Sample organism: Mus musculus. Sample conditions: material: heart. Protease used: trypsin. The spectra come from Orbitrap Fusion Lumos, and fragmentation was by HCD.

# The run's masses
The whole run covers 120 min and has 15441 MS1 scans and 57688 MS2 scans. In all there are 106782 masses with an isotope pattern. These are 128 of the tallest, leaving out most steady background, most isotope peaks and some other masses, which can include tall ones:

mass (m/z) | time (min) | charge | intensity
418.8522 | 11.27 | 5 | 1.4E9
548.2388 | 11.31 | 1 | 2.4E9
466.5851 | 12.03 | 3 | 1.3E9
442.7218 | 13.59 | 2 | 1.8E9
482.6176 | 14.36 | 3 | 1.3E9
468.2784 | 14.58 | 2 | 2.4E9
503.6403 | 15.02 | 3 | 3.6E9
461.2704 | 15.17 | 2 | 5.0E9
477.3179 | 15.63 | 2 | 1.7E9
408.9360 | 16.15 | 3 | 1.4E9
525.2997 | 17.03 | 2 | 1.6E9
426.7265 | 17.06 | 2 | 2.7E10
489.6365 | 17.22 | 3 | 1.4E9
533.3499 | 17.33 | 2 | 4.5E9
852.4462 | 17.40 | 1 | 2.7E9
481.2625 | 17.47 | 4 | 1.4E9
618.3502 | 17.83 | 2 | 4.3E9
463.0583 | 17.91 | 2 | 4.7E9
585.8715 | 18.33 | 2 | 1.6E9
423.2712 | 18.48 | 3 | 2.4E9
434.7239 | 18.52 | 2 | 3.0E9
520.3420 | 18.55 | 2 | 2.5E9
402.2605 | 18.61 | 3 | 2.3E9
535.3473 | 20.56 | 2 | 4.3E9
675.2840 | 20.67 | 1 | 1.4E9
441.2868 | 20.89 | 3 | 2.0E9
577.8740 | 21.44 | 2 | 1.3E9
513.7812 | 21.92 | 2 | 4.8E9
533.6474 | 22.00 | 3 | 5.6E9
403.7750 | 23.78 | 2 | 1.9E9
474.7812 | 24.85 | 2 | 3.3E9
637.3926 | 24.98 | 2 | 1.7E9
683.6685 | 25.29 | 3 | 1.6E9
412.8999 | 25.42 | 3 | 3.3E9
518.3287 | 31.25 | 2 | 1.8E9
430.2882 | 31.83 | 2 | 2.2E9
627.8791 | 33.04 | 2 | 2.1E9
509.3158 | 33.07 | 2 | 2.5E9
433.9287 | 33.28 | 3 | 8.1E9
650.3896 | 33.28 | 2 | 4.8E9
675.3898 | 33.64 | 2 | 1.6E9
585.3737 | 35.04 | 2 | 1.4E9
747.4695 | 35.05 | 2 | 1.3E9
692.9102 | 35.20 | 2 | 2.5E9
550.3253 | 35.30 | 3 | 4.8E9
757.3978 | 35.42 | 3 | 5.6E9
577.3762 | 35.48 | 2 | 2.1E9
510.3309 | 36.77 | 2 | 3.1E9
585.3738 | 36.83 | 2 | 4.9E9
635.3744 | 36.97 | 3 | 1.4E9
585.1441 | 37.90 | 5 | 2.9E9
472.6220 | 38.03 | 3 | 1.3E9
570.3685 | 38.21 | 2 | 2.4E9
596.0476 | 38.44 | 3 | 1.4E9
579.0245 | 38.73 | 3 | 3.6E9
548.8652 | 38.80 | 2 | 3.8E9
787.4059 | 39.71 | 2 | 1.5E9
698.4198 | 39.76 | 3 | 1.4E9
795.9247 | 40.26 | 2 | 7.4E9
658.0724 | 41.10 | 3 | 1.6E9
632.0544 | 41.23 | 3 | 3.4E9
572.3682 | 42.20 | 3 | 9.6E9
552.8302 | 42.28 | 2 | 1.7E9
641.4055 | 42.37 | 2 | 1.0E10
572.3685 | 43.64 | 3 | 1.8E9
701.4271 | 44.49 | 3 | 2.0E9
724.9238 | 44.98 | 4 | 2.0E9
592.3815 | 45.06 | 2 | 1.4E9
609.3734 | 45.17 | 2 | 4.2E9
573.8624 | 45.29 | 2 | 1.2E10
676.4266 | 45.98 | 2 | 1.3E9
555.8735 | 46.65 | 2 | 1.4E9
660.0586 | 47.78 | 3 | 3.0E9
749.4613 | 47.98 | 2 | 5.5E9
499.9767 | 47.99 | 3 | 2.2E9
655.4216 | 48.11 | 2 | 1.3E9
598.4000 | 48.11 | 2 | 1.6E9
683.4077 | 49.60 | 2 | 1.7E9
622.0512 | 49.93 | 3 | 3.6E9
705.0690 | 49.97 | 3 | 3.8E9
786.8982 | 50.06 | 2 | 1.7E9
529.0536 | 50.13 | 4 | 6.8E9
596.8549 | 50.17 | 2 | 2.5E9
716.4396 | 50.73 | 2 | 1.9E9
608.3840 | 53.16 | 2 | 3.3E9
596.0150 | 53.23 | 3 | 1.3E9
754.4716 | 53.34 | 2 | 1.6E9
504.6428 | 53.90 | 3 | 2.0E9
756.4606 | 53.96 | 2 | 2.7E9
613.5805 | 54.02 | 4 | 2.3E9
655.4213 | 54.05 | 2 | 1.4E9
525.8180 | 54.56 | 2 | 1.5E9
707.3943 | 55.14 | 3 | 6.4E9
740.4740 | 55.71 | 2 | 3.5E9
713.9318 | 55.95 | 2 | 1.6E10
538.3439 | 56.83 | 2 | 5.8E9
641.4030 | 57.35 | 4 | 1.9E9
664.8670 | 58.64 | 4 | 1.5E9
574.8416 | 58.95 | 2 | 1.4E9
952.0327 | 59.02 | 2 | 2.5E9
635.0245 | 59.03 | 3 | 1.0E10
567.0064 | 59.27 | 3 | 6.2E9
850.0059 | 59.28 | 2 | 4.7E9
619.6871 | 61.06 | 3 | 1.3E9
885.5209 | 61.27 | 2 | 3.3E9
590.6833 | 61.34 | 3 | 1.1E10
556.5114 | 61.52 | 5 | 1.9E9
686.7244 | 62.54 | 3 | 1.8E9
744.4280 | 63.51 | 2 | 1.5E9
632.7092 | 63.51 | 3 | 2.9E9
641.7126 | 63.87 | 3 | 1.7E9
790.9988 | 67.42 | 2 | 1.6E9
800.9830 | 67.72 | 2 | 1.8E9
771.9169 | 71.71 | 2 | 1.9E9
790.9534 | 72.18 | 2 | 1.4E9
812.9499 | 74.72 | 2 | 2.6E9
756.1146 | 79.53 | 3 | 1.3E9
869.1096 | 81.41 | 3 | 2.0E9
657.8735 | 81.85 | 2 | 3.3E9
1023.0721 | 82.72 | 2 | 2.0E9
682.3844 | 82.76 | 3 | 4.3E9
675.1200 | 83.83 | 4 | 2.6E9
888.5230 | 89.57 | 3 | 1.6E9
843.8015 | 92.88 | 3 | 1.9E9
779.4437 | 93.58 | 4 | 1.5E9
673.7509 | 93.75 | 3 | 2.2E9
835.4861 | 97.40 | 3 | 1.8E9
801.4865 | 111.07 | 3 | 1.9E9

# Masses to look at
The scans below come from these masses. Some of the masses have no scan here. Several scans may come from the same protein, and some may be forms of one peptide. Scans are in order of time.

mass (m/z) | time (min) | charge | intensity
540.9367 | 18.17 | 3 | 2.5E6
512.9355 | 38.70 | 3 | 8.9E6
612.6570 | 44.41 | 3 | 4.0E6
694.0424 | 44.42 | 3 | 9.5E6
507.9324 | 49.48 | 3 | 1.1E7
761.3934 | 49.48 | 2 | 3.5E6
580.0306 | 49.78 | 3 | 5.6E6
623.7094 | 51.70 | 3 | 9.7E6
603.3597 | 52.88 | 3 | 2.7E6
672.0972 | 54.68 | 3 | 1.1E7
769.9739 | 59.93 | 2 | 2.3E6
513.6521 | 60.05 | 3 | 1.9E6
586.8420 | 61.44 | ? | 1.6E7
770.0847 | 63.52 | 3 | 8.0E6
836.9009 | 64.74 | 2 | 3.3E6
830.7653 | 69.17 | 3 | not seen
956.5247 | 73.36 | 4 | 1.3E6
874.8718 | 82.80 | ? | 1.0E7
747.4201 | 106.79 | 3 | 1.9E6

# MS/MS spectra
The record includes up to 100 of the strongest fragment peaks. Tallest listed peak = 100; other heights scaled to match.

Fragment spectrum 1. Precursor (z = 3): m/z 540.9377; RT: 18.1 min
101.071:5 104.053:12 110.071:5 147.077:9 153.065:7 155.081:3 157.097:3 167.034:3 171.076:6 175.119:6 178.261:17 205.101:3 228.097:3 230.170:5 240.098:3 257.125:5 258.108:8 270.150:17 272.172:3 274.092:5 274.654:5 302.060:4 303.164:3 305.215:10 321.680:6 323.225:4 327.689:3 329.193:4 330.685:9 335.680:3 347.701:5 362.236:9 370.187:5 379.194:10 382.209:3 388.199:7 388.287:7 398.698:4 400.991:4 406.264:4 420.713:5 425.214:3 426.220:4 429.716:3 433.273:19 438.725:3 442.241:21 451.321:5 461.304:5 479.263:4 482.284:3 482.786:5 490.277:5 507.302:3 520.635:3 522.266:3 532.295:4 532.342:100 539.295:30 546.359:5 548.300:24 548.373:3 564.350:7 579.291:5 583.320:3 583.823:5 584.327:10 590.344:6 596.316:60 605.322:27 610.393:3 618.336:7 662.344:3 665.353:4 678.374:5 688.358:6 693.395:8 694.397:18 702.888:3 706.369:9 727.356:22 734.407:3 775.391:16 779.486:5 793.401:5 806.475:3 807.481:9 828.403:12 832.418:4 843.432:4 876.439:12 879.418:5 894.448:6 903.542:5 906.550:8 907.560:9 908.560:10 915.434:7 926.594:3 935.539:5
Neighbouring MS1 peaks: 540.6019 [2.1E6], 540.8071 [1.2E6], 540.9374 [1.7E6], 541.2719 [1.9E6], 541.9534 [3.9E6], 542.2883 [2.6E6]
Rank 1: [TMTpro]-GADGTSTMGPP[Oxidation]GPR (confidence 99%)
Protein: Collagen alpha-1(XV) chain (Col15a1, O35206)
Fragment matches: y1 175.119; y2 272.172; y3 329.193; y4 442.241; y5 539.295; y5^2 270.150; y6 596.316; y7 727.356; y8 828.403; y9 915.434; b1 362.236; b2 433.273; b3 548.300; b4 605.322; b5 706.369; b6 793.401; b7 894.448; y4-NH3 425.214; y5-NH3 522.266; y6-NH3 579.291; b5-H2O 688.358; b6-H2O 775.391; b7-H2O 876.439; a5 678.374; int(GP) 155.081; int(P[Oxidation]G) 171.076; imm M 104.053; whole tag 305.215

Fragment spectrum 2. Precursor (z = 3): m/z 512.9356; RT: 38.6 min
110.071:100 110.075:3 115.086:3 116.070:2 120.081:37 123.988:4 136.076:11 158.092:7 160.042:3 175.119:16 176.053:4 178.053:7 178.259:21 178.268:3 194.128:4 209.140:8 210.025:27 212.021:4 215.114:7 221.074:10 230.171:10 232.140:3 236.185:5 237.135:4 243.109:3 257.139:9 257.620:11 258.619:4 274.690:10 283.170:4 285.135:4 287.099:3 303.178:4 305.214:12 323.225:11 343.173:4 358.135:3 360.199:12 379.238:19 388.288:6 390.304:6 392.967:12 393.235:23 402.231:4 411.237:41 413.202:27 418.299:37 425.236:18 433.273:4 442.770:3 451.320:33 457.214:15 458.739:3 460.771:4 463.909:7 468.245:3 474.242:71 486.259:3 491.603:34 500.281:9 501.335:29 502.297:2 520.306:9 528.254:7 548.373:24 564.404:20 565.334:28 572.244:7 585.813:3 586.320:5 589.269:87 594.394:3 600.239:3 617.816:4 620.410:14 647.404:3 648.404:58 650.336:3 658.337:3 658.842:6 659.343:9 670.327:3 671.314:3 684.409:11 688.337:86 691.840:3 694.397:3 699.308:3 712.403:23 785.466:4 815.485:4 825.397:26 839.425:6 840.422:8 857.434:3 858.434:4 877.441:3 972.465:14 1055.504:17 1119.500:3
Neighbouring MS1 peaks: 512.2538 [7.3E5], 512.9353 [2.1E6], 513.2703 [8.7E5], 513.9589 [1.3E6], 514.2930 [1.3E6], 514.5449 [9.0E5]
Rank 1: [TMTpro]-LM[Oxidation]FHVDNGAGR (confidence 99%)
Protein: Laminin subunit alpha-2 (Lama2, Q60675)
Fragment matches: y1 175.119; y2 232.140; y3 303.178; y4 360.199; y5 474.242; y6 589.269; y7 688.337; y8 825.397; y8^2 413.202; y9 972.465; y10 1119.500; b1 418.299; b2 565.334; b3 712.403; b4^2 425.236; b8^2 617.816; y1-NH3 158.092; y2-NH3 215.114; y4-NH3 343.173; y5-NH3 457.214; y6-NH3 572.244; y7-H2O 670.327; y7-NH3 671.314; y10-CH4SO 1055.504; b2-CH4SO 501.335; b3-CH4SO 648.404; b3-H2O 694.397; b4-CH4SO 785.466; a1 390.304; a3 684.409; precursor-CH4SO^3 491.603; int(HV-CO) 209.140; int(HV) 237.135; int(NGA) 243.109; int(FH-CO) 257.139; int(FH) 285.135; int(DNG) 287.099; int(DNGA) 358.135; imm H 110.071; imm F 120.081; whole tag 305.214

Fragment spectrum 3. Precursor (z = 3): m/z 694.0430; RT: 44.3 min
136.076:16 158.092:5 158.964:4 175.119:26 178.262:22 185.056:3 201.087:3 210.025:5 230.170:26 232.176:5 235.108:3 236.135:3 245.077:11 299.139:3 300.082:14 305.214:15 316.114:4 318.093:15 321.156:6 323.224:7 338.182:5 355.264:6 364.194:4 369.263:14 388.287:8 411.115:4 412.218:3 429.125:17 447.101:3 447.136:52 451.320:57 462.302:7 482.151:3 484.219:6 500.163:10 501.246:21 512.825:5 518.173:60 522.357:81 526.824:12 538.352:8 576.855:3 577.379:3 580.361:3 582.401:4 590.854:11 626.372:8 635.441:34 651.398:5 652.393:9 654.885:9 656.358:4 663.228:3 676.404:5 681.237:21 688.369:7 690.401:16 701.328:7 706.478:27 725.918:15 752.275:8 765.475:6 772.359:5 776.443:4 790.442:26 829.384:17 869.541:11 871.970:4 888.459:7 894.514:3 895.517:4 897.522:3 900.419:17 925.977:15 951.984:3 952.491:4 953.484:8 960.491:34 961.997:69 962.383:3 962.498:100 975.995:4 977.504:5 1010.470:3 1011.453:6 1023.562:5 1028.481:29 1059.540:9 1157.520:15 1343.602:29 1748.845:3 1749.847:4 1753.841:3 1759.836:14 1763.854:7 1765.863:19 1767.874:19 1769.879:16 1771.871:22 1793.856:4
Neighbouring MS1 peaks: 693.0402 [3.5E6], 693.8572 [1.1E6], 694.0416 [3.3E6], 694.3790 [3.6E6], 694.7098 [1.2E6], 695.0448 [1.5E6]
Rank 1: [TMTpro]-K[TMTpro]WEQAGAAEYYR (confidence 99%)
Protein: H-2 class I histocompatibility antigen, L-D alpha chain (H2-L, P01897) (or a close relative)
Fragment matches: y1 175.119; y2 338.182; y3 501.246; y5 701.328; y6 772.359; y7 829.384; y8 900.419; y9 1028.481; y10 1157.520; y11 1343.602; b1^2 369.263; b2^2 462.302; b3^2 526.824; b4^2 590.854; b5^2 626.372; b6^2 654.885; b7^2 690.401; b8^2 725.918; b9^2 790.442; b10^2 871.970; y1-NH3 158.092; y2-NH3 321.156; y3-NH3 484.219; y9-H2O 1010.470; y9-NH3 1011.453; precursor-NH3^3 688.369; imm Y 136.076; whole tag 305.214

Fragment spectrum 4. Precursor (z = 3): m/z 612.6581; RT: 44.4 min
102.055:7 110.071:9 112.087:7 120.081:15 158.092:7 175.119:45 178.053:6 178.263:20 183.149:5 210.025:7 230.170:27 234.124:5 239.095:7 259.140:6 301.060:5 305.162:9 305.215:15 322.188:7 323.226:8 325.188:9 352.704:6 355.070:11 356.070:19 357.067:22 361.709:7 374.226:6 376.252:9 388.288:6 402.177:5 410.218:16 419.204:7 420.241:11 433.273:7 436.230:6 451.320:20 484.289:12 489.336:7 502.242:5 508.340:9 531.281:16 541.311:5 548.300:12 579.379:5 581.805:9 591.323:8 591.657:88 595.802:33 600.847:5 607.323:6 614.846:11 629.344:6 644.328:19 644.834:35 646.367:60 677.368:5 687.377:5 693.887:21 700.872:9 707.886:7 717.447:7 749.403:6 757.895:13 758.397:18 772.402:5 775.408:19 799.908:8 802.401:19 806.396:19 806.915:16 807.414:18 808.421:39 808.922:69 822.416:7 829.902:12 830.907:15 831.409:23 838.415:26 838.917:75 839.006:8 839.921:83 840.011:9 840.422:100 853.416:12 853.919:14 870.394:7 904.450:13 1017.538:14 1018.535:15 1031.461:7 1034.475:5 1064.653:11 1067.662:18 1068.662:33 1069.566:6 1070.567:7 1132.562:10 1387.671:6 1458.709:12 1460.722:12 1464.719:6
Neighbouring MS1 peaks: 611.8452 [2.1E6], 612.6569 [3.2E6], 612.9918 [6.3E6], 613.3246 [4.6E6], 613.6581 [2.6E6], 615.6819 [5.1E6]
Rank 1: [TMTpro]-QDRDLEEPINFR (confidence 99%)
Protein: Interleukin-1 receptor accessory protein (Il1rap, Q61730)
Fragment matches: y1 175.119; y2 322.188; y3 436.230; y5 646.367; y6 775.408; y7 904.450; y8 1017.538; y9 1132.562; y10^2 644.834; b1 433.273; b2 548.300; b3^2 352.704; b4^2 410.218; b6^2 531.281; b7^2 595.802; b8^2 644.328; b9^2 700.872; b10^2 757.895; y1-NH3 158.092; y2-NH3 305.162; y3-NH3 419.204; y5-NH3 629.344; b3-NH3 687.377; b4-NH3 802.401; b11-H2O^2 822.416; int(PIN) 325.188; imm E 102.055; imm R-NH3 112.087; imm F 120.081; whole tag 305.215; b10^2 iso1 758.397; y8 iso1 1018.535

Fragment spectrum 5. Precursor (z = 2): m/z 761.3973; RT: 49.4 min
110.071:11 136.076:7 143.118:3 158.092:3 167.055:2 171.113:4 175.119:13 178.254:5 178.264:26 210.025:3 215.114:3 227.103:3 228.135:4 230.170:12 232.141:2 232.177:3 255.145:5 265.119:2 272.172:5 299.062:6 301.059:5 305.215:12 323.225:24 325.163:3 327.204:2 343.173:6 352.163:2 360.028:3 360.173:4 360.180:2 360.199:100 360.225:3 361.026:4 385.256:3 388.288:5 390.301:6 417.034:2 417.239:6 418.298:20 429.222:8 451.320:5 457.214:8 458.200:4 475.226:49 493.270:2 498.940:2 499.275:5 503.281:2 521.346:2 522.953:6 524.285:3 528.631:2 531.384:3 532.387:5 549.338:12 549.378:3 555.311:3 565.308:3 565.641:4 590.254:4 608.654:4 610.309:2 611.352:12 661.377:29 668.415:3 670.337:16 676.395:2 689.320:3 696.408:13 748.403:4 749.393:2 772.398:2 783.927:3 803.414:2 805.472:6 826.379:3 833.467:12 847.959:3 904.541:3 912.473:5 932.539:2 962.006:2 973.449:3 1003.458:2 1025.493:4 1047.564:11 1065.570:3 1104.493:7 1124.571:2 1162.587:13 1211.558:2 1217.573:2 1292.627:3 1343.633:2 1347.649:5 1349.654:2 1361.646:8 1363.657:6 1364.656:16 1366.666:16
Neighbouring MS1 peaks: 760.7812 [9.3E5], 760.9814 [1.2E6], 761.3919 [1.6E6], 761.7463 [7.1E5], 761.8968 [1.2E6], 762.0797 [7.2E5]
Compared with scan 2, the neutral mass is about 15.00 Da lighter. Shared peaks include scan 2's b1, y1, y2 and y4. Shifted by that mass, divided by the ion's charge: scan 2's b8^2 to 610.309, y10 to 1104.493.
Rank 1: [TMTpro]-LMFHVDN[Deamidated]GAGR (confidence 99%)
Protein: Laminin subunit alpha-2 (Lama2, Q60675)
Fragment matches: y1 175.119; y2 232.141; y4 360.199; y5 475.226; y6 590.254; y7 689.320; y8 826.379; y9 973.449; y10 1104.493; b1 418.298; b2 549.338; b3 696.408; b4 833.467; b5 932.539; b6 1047.564; b6^2 524.285; b7 1162.587; b8^2 610.309; y1-NH3 158.092; y2-NH3 215.114; y4-NH3 343.173; y5-NH3 458.200; a1 390.301; a2 521.346; a3 668.415; a4 805.472; a5 904.541; int(HVD) 352.163; imm H 110.071; whole tag 305.215

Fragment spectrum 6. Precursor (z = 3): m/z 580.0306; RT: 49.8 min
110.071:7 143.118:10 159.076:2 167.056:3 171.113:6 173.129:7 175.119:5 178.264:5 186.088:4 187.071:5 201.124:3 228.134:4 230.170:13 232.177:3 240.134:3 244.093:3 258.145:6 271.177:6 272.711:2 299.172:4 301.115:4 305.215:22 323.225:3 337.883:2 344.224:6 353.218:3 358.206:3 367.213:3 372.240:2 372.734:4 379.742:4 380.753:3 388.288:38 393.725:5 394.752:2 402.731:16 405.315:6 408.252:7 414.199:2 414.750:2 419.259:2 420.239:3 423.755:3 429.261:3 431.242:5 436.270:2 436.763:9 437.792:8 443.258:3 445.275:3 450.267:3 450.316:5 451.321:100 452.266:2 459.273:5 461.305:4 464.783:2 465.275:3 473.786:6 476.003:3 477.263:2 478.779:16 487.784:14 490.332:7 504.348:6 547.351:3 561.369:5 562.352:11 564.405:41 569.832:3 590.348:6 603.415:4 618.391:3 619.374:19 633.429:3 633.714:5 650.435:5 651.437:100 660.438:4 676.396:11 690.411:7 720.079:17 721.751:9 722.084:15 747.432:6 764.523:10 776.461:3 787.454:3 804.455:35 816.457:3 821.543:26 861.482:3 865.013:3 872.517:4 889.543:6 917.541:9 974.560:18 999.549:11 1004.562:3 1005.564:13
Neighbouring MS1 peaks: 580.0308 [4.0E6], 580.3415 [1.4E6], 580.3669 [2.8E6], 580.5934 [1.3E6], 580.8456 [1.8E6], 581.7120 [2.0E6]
Rank 1: K[TMTpro]ADAGGLGISIK[TMTpro] (confidence 98%)
Protein: Alpha-1-syntrophin (Snta1, Q61234)
Fragment matches: y1 451.321; y2 564.405; y3 651.437; y4 764.523; y5 821.543; b2 504.348; b3 619.374; b4 690.411; b5 747.432; b6 804.455; b6^2 402.731; b7 917.541; b7^2 459.273; b8 974.560; b8^2 487.784; y3-H2O 633.429; b6-H2O^2 393.725; b7-H2O^2 450.267; b8-H2O^2 478.779; a1 405.315; a6 776.461; a7 889.543; int(GL-CO) 143.118; int(AD-CO) 159.076; int(GL) 171.113; int(IS-CO) 173.129; int(AGG) 186.088; int(AD) 187.071; int(IS) 201.124; int(GGL) 228.134; int(GIS-H2O) 240.134; int(DAG) 244.093; int(GIS) 258.145; int(AGGL) 299.172; int(DAGG) 301.115; whole tag 305.215

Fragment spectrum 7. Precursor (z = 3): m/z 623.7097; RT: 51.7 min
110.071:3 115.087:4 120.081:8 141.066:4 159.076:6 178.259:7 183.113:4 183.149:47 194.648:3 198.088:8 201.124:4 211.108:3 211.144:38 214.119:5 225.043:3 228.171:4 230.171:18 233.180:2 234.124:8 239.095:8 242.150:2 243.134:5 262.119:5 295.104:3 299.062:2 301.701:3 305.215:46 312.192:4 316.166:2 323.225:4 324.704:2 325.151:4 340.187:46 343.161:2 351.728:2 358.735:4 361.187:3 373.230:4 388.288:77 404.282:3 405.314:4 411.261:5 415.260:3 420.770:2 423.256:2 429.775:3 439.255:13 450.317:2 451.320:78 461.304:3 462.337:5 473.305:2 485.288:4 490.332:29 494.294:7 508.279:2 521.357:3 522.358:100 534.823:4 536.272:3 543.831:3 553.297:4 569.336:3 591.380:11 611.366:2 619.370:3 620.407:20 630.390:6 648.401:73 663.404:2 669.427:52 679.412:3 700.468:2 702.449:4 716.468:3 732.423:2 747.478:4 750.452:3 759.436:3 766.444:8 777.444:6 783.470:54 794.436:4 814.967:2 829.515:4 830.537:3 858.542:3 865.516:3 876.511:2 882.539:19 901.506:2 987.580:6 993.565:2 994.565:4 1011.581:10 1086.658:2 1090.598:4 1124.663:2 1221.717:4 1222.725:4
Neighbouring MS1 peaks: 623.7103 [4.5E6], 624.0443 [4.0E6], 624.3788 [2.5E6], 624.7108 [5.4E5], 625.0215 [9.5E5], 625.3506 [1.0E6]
Rank 1: GTGK[TMTpro]PLEVNFAK[TMTpro] (confidence 99%)
Protein: Laminin subunit alpha-2 (Lama2, Q60675)
Fragment matches: y1 451.320; y2 522.358; y3 669.427; y4 783.470; y5 882.539; y6 1011.581; y7 1124.663; y8 1221.717; y8^2 611.366; b2 159.076; b4 648.401; b4^2 324.704; b5^2 373.230; b6 858.542; b6^2 429.775; b7 987.580; b7^2 494.294; b8 1086.658; b8^2 543.831; y4-NH3 766.444; y5-NH3 865.516; y6-H2O 993.565; b2-H2O 141.066; b3-H2O 198.088; b4-H2O 630.390; b6-H2O^2 420.770; b7-H2O^2 485.288; b8-H2O^2 534.823; a4 620.407; int(PL-CO) 183.149; int(PL) 211.144; int(VN) 214.119; int(NF-CO) 234.124; int(LE) 243.134; int(NF) 262.119; int(EVN-H2O) 325.151; int(PLE) 340.187; int(EVN) 343.161; int(VNF) 361.187; int(PLEV) 439.255; int(GK[TMTpro]-CO) 462.337; int(GK[TMTpro]) 490.332; int(PLEVN) 553.297; int(TGK[TMTpro]) 591.380; int(GK[TMTpro]PL) 700.468; imm F 120.081; whole tag 305.215; y8 iso1 1222.725

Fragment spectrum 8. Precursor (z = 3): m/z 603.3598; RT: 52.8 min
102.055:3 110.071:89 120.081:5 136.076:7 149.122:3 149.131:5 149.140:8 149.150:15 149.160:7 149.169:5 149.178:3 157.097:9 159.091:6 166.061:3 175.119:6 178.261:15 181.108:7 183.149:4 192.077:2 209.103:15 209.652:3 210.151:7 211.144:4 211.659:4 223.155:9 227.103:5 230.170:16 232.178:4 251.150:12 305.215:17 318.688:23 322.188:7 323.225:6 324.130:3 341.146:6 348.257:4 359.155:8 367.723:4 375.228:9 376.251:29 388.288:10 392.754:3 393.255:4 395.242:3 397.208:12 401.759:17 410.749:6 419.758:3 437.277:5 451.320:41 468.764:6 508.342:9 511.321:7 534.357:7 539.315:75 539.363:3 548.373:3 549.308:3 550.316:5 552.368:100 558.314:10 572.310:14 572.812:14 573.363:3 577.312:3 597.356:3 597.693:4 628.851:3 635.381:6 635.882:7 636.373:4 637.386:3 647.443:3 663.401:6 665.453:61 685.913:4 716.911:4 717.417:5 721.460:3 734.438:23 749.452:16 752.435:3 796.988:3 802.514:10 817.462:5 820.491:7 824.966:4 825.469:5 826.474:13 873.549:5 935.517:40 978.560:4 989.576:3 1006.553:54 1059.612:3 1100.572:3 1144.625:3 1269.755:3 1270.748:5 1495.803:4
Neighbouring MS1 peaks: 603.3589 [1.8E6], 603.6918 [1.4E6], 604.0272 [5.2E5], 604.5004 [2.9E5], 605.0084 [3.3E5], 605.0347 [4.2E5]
Rank 1: [TMTpro]-AYPLADAHLTK[TMTpro] (confidence 99%)
Protein: NHP2-like protein 1 (Snu13, Q9D0T1)
Fragment matches: y1 451.320; y2 552.368; y3 665.453; y4 802.514; y4^2 401.759; y5 873.549; y5^2 437.277; y7 1059.612; y9 1269.755; y9^2 635.381; y10^2 716.911; b1 376.251; b2 539.315; b3 636.373; b4 749.452; b5 820.491; b6 935.517; b7 1006.553; b8^2 572.310; b9^2 628.851; y2-H2O 534.357; y3-H2O 647.443; y4-H2O^2 392.754; a1 348.257; a2 511.321; a4 721.460; a7 978.560; precursor-H2O^3 597.356; int(AH-CO) 181.108; int(PL-CO) 183.149; int(AH) 209.103; int(PL) 211.144; int(HL-CO) 223.155; int(HL) 251.150; int(AHL) 322.188; int(DAH) 324.130; int(PLAD) 397.208; imm H 110.071; imm Y 136.076; whole tag 305.215; b8^2 iso1 572.812; precursor-H2O^3 iso1 597.693; y9^2 iso1 635.882; y10^2 iso1 717.417

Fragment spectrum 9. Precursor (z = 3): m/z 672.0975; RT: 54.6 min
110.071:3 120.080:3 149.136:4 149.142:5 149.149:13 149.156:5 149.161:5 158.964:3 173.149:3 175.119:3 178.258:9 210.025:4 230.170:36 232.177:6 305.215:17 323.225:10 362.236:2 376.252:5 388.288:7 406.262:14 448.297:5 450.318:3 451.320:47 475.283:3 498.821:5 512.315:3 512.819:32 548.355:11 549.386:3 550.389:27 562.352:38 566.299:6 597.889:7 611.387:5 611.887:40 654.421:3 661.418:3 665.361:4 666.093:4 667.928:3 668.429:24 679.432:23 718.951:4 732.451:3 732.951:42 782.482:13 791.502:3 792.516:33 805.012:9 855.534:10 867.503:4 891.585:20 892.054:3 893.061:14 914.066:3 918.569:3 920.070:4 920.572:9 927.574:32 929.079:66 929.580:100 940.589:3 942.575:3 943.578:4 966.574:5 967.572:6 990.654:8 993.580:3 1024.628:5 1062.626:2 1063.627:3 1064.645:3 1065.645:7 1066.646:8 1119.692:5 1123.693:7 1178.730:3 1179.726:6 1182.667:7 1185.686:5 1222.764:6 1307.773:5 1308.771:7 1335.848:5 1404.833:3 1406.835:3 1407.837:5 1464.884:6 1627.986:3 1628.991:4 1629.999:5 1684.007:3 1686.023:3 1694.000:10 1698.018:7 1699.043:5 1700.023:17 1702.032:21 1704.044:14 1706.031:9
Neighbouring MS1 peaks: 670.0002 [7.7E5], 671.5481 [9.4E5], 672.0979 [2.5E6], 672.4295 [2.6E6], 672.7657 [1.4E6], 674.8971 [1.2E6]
Rank 1: [TMTpro]-TGK[TMTpro]EVVLEVK[TMTpro] (confidence 99%)
Protein: Alpha-1-syntrophin (Snta1, Q61234)
Fragment matches: y1 451.320; y2 550.389; y3 679.432; y4 792.516; y5 891.585; y6 990.654; y7 1119.692; y9^2 805.012; b1 406.262; b3^2 448.297; b4 1024.628; b4^2 512.819; b5 1123.693; b5^2 562.352; b6 1222.764; b6^2 611.887; b7 1335.848; b7^2 668.429; b8 1464.884; b8^2 732.951; b9^2 782.482; y3-H2O 661.418; precursor-H2O^3 666.093; whole tag 305.215

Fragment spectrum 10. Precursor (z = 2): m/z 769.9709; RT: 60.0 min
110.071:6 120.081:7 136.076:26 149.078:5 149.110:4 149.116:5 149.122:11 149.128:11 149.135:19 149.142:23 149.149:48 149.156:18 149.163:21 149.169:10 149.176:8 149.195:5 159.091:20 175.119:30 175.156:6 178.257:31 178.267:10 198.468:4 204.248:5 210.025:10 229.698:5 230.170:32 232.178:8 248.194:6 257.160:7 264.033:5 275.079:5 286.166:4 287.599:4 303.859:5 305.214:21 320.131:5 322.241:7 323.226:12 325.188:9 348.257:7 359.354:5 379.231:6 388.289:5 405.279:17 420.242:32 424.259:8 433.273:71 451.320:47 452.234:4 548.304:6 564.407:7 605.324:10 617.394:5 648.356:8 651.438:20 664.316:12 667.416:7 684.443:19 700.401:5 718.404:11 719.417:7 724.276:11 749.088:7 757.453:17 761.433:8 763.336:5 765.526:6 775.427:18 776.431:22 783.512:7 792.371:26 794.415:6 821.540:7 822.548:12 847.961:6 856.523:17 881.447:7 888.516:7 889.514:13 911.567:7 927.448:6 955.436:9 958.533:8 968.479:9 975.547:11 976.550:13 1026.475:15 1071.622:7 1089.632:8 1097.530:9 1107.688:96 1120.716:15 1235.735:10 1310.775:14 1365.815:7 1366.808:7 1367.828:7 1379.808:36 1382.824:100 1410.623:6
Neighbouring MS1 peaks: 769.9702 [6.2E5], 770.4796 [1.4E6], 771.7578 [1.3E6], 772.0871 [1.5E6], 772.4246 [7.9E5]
Against scan 6, the neutral mass is about 199.14 Da lighter. Shared peaks include scan 6's y1, y2, y3 and y5. Moved by the same mass: scan 6's b3 to 420.242 (b1 here), b6 to 605.324 (b4 here), b7 to 718.404 (b5 here), b8 to 775.427 (b6 here).
Rank 1: [TMTpro]-DAGGLGISIK[TMTpro] (confidence 90%)
Protein: Alpha-1-syntrophin (Snta1, Q61234)
Fragment matches: y1 451.320; y2 564.407; y3 651.438; y5 821.540; b1 420.242; b3 548.304; b4 605.324; b5 718.404; b6 775.427; b7 888.516; b8 975.547; b5-H2O 700.401; whole tag 305.214

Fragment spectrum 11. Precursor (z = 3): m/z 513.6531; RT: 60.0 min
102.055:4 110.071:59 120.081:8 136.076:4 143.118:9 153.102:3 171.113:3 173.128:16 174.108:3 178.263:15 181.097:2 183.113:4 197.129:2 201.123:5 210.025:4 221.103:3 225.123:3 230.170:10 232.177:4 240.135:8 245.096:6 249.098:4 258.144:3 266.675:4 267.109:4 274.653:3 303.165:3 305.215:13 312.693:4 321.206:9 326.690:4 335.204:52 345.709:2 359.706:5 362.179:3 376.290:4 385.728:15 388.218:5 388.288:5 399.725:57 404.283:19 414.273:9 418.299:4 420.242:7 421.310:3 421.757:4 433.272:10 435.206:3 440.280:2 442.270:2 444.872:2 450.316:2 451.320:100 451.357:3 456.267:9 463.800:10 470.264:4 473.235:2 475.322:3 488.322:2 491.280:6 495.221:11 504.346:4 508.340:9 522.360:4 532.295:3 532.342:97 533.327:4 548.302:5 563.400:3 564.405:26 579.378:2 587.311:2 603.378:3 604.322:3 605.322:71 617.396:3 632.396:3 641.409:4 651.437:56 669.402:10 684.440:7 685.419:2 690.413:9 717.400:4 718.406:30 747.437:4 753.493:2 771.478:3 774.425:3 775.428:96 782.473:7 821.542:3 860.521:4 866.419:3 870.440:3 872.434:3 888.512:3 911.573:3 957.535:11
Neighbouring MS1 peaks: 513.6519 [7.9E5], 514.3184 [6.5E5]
Same neutral mass as scan 10, at another charge and at about the same time. The peaks in common include scan 10's b4, b5, b6, b7, y1, y2, y3 and y5.
Rank 1: [TMTpro]-DAGGLGISIK[TMTpro] (confidence 99%)
Protein: Alpha-1-syntrophin (Snta1, Q61234)
Fragment matches: y1 451.320; y2 564.405; y3 651.437; y5 821.542; b1 420.242; b2 491.280; b3 548.302; b4 605.322; b5 718.406; b6 775.428; b7 888.512; b4-H2O 587.311; b8-H2O 957.535; a5 690.413; a6 747.437; a7 860.521; int(GIS-H2O) 240.135; int(GIS) 258.144; whole tag 305.215

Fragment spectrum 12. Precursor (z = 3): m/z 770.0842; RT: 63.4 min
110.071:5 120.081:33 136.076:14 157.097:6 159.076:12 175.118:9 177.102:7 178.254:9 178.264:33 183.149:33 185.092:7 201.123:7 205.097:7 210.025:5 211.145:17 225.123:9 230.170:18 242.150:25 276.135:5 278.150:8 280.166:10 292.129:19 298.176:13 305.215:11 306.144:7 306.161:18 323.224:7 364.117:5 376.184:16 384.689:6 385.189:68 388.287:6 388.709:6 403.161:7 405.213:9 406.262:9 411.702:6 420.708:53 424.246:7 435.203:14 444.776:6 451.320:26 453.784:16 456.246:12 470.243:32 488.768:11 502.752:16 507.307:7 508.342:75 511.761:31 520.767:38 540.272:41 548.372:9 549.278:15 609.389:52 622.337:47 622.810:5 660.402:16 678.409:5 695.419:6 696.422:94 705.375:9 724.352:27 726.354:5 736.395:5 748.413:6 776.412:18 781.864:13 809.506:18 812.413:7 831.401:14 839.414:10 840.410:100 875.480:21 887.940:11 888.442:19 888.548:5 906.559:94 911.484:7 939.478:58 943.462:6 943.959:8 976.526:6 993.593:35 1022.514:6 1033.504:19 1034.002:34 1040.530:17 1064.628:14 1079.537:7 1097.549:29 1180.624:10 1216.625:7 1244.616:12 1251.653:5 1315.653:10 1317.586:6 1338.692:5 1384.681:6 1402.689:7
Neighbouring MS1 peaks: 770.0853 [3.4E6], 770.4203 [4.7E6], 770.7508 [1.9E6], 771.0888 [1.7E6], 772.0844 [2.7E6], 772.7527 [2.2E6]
Rank 1: [TMTpro]-TTDM[Oxidation]AVTGFASPLSTGK[TMTpro] (confidence 99%)
Protein: Collagen alpha-1(XV) chain (Col15a1, O35206)
Fragment matches: y1 451.320; y2 508.342; y3 609.389; y4 696.422; y5 809.506; y6 906.559; y6^2 453.784; y7 993.593; y8 1064.628; b1 406.262; b2 507.307; b3 622.337; b5 840.410; b6 939.478; b7 1040.530; b8 1097.549; b9 1244.616; b10 1315.653; b11 1402.689; y4-H2O 678.409; y6-H2O 888.548; y6-H2O^2 444.776; b4-CH4SO 705.375; b5-CH4SO 776.412; b6-CH4SO 875.480; b7-CH4SO 976.526; b7-H2O 1022.514; b8-H2O 1079.537; b9-CH4SO 1180.624; b10-CH4SO 1251.653; b11-CH4SO 1338.692; b11-H2O 1384.681; a5 812.413; a6 911.484; a9 1216.625; int(SP-CO) 157.097; int(TG) 159.076; int(GF-CO) 177.102; int(PL-CO) 183.149; int(SP) 185.092; int(VT) 201.123; int(GF) 205.097; int(PL) 211.145; int(GFA) 276.135; int(SPL-H2O) 280.166; int(SPL) 298.176; int(TGF) 306.144; int(TDM[Oxidation]) 364.117; int(VTGF) 405.213; int(PLSTG) 456.246; imm F 120.081; whole tag 305.215

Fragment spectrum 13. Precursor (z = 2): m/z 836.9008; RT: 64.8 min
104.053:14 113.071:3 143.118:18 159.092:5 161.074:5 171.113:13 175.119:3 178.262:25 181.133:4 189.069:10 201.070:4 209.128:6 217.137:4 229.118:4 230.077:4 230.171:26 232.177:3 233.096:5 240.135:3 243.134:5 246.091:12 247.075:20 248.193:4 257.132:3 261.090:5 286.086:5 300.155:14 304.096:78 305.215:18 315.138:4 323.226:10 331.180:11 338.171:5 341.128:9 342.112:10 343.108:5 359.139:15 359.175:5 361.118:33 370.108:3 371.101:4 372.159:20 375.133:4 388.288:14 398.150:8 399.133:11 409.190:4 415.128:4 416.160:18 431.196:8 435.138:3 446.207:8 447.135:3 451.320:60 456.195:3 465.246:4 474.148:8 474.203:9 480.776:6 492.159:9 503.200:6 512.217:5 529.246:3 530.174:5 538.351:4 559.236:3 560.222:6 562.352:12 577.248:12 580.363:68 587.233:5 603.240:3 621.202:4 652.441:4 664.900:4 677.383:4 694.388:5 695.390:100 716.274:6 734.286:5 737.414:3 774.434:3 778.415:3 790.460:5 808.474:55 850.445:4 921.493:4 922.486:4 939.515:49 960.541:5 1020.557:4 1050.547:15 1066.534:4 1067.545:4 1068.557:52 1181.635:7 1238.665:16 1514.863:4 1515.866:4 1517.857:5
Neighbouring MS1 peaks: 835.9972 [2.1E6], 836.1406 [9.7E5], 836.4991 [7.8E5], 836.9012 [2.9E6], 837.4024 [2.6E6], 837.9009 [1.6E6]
Rank 1: MDGMGIEMIDEK[TMTpro] (confidence 99%)
Protein: Laminin subunit alpha-2 (Lama2, Q60675)
Fragment matches: y1 451.320; y2 580.363; y3 695.390; y4 808.474; y5 939.515; y6 1068.557; y7 1181.635; y8 1238.665; b2 247.075; b3 304.096; b4 435.138; b5 492.159; b7 734.286; y2-H2O 562.352; y3-H2O 677.383; y4-H2O 790.460; y5-NH3 922.486; y6-H2O 1050.547; b3-H2O 286.086; b5-H2O 474.148; b6-H2O 587.233; b7-H2O 716.274; int(GI-CO) 143.118; int(GM-CO) 161.074; int(GI) 171.113; int(GM) 189.069; int(ID) 229.118; int(EM-CO) 233.096; int(IE) 243.134; int(GMG) 246.091; int(EM) 261.090; int(GIE) 300.155; int(GMGI) 359.175; int(DGMG) 361.118; int(MGIE) 431.196; imm M 104.053; whole tag 305.215

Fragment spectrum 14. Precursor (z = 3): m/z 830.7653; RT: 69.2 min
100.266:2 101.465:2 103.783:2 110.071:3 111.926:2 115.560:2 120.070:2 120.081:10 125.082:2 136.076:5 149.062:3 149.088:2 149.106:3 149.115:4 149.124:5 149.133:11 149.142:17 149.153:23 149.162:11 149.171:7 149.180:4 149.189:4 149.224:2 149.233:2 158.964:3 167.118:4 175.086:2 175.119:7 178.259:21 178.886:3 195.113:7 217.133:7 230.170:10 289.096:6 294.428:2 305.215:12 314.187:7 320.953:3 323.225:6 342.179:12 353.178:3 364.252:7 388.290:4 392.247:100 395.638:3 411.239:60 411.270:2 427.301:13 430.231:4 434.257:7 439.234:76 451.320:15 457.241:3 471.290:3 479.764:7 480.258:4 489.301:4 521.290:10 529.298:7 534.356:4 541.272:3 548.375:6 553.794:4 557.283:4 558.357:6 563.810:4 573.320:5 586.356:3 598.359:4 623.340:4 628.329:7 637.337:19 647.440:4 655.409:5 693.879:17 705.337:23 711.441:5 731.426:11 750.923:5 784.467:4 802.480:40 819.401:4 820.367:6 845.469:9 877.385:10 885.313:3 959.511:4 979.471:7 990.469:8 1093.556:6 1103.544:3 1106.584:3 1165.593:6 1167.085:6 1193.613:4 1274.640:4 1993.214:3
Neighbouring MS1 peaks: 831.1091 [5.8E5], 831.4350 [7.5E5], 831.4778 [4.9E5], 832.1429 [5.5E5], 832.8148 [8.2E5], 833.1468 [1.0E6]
Rank 1: [TMTpro]-ESPLNNFSVAQC[Carbamidomethyl]QLM[Oxidation]K[TMTpro] (confidence 90%)
Protein: RAC-alpha serine/threonine-protein kinase (Akt1, P31750)
Fragment matches: y1 451.320; y2 598.359; y3 711.441; b1 434.257; b2 521.290; b4 731.426; b5 845.469; b6 959.511; b7 1106.584; b8 1193.613; y2-CH4SO 534.356; y3-CH4SO 647.440; imm F 120.081; whole tag 305.215

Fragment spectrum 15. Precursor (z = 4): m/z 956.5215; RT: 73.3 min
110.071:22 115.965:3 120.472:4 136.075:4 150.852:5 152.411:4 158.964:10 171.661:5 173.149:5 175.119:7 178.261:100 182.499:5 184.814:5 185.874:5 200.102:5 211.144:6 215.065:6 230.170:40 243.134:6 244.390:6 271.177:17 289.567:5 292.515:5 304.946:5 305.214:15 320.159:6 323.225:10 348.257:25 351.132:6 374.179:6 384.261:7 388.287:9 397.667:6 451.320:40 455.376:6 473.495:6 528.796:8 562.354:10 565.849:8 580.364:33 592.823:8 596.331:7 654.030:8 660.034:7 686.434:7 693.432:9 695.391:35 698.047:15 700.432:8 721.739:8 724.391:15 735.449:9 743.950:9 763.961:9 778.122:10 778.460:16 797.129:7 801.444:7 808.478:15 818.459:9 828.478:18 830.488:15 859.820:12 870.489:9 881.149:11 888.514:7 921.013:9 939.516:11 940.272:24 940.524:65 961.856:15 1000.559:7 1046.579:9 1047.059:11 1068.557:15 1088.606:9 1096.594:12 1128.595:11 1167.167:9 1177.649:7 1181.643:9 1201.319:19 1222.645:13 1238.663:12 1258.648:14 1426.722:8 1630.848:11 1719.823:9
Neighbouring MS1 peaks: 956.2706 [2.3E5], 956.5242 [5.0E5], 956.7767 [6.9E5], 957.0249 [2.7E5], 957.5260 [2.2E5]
Rank 1: [TMTpro]-TTRPTGVLLGVSSQK[TMTpro]M[Oxidation]DGMGIEMIDEK[TMTpro] isolated at M+1 (confidence 75%); alternatively [TMTpro]-TTRPTGVLLGVSSQK[TMTpro]MDGM[Oxidation]GIEMIDEK[TMTpro] isolated at M+1 (confidence 20%); alternatively [TMTpro]-TTRPTGVLLGVSSQ[Deamidated]K[TMTpro]M[Oxidation]DGMGIEMIDEK[TMTpro] (confidence 5%)
Protein: Laminin subunit alpha-2 (Lama2, Q60675)
Fragment matches (best match): y1 451.320; y2 580.364; y3 695.391; y4 808.478; y5 939.516; y6 1068.557; y7 1181.643; y8 1238.663; y10 1426.722; b8^2 565.849; b11^2 700.432; b12^2 743.950; b18^3 818.459; b20^3 881.149; b22^3 961.856; y2-H2O 562.354; b13-H2O^2 778.460; precursor-CH4SO^4 940.272; whole tag 305.214; precursor-CH4SO^4 iso1 940.524

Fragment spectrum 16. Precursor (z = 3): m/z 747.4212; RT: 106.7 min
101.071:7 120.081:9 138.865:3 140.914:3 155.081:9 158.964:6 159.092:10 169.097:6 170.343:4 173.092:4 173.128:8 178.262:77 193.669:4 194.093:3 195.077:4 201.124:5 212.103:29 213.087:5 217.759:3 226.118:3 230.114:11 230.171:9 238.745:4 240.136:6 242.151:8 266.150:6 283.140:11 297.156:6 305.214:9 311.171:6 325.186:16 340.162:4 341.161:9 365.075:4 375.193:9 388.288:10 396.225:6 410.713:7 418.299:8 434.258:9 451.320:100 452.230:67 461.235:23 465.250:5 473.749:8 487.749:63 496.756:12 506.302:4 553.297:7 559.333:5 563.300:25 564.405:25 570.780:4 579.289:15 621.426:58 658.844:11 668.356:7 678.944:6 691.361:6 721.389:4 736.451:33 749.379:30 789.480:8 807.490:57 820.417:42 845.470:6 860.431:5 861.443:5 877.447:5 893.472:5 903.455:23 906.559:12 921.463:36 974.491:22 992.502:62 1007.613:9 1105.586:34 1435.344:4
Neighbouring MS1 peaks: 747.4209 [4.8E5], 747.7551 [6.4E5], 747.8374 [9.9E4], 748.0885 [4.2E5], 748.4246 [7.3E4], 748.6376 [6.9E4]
Rank 1: [TMTpro]-EEWATAIQTVADGLK[TMTpro] (confidence 99%)
Protein: RAC-alpha serine/threonine-protein kinase (Akt1, P31750)
Fragment matches: y1 451.320; y2 564.405; y3 621.426; y4 736.451; y5 807.490; y6 906.559; y7 1007.613; b1 434.258; b2 563.300; b3 749.379; b4 820.417; b5 921.463; b6 992.502; b7 1105.586; y5-H2O 789.480; y8-H2O^2 559.333; b5-H2O 903.455; b6-H2O 974.491; a3 721.389; a5 893.472; int(AT-H2O) 155.081; int(AT) 173.092; int(TV-CO) 173.128; int(TV) 201.124; int(QT-H2O) 212.103; int(QT) 230.114; int(IQ) 242.151; imm Q 101.071; imm W 159.092; whole tag 305.214

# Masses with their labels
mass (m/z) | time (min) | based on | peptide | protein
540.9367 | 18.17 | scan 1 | [TMTpro]-GADGTSTMGPP[Oxidation]GPR | Col15a1
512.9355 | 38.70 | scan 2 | [TMTpro]-LM[Oxidation]FHVDNGAGR | Lama2
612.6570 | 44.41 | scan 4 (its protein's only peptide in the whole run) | [TMTpro]-QDRDLEEPINFR | Il1rap (rests on one peptide)
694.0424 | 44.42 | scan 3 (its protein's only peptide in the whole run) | [TMTpro]-K[TMTpro]WEQAGAAEYYR | H2-L (or a close relative) (rests on one peptide)
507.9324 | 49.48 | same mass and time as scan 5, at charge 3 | [TMTpro]-LMFHVDN[Deamidated]GAGR | Lama2
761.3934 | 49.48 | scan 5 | [TMTpro]-LMFHVDN[Deamidated]GAGR | Lama2
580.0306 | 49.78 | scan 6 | K[TMTpro]ADAGGLGISIK[TMTpro] | Snta1
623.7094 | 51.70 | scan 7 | GTGK[TMTpro]PLEVNFAK[TMTpro] | Lama2
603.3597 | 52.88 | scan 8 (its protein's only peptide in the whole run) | [TMTpro]-AYPLADAHLTK[TMTpro] | Snu13 (rests on one peptide)
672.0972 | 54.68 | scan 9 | [TMTpro]-TGK[TMTpro]EVVLEVK[TMTpro] | Snta1
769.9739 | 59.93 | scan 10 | [TMTpro]-DAGGLGISIK[TMTpro] | Snta1
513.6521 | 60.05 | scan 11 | [TMTpro]-DAGGLGISIK[TMTpro] | Snta1
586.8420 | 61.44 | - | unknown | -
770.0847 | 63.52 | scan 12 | [TMTpro]-TTDM[Oxidation]AVTGFASPLSTGK[TMTpro] | Col15a1
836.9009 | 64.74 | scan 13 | MDGMGIEMIDEK[TMTpro] | Lama2
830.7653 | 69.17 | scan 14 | [TMTpro]-ESPLNNFSVAQC[Carbamidomethyl]QLM[Oxidation]K[TMTpro] | Akt1
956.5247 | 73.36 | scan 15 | [TMTpro]-TTRPTGVLLGVSSQK[TMTpro]M[Oxidation]DGMGIEMIDEK[TMTpro] isolated at M+1 (modification uncertain) | Lama2
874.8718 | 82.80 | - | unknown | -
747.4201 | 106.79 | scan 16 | [TMTpro]-EEWATAIQTVADGLK[TMTpro] | Akt1

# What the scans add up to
- Scans 1 and 12: 2 peptides of Collagen alpha-1(XV) chain (Col15a1, O35206). These scans cover residues 764-777 and 1323-1339 of its 1367 residues.
- Scans 2, 5, 7, 13 and 15: 4 peptides of Laminin subunit alpha-2 (Lama2, Q60675). These scans cover residues 2966-3003 and 3092-3103 of its 3118 residues.
- Scans 6, 9, 10 and 11: 3 peptides of Alpha-1-syntrophin (Snta1, Q61234). These scans cover residues 86-97 and 152-161 of its 503 residues.
- Scans 14 and 16: 2 peptides of RAC-alpha serine/threonine-protein kinase (Akt1, P31750). These scans cover residues 49-64 and 97-111 of its 480 residues.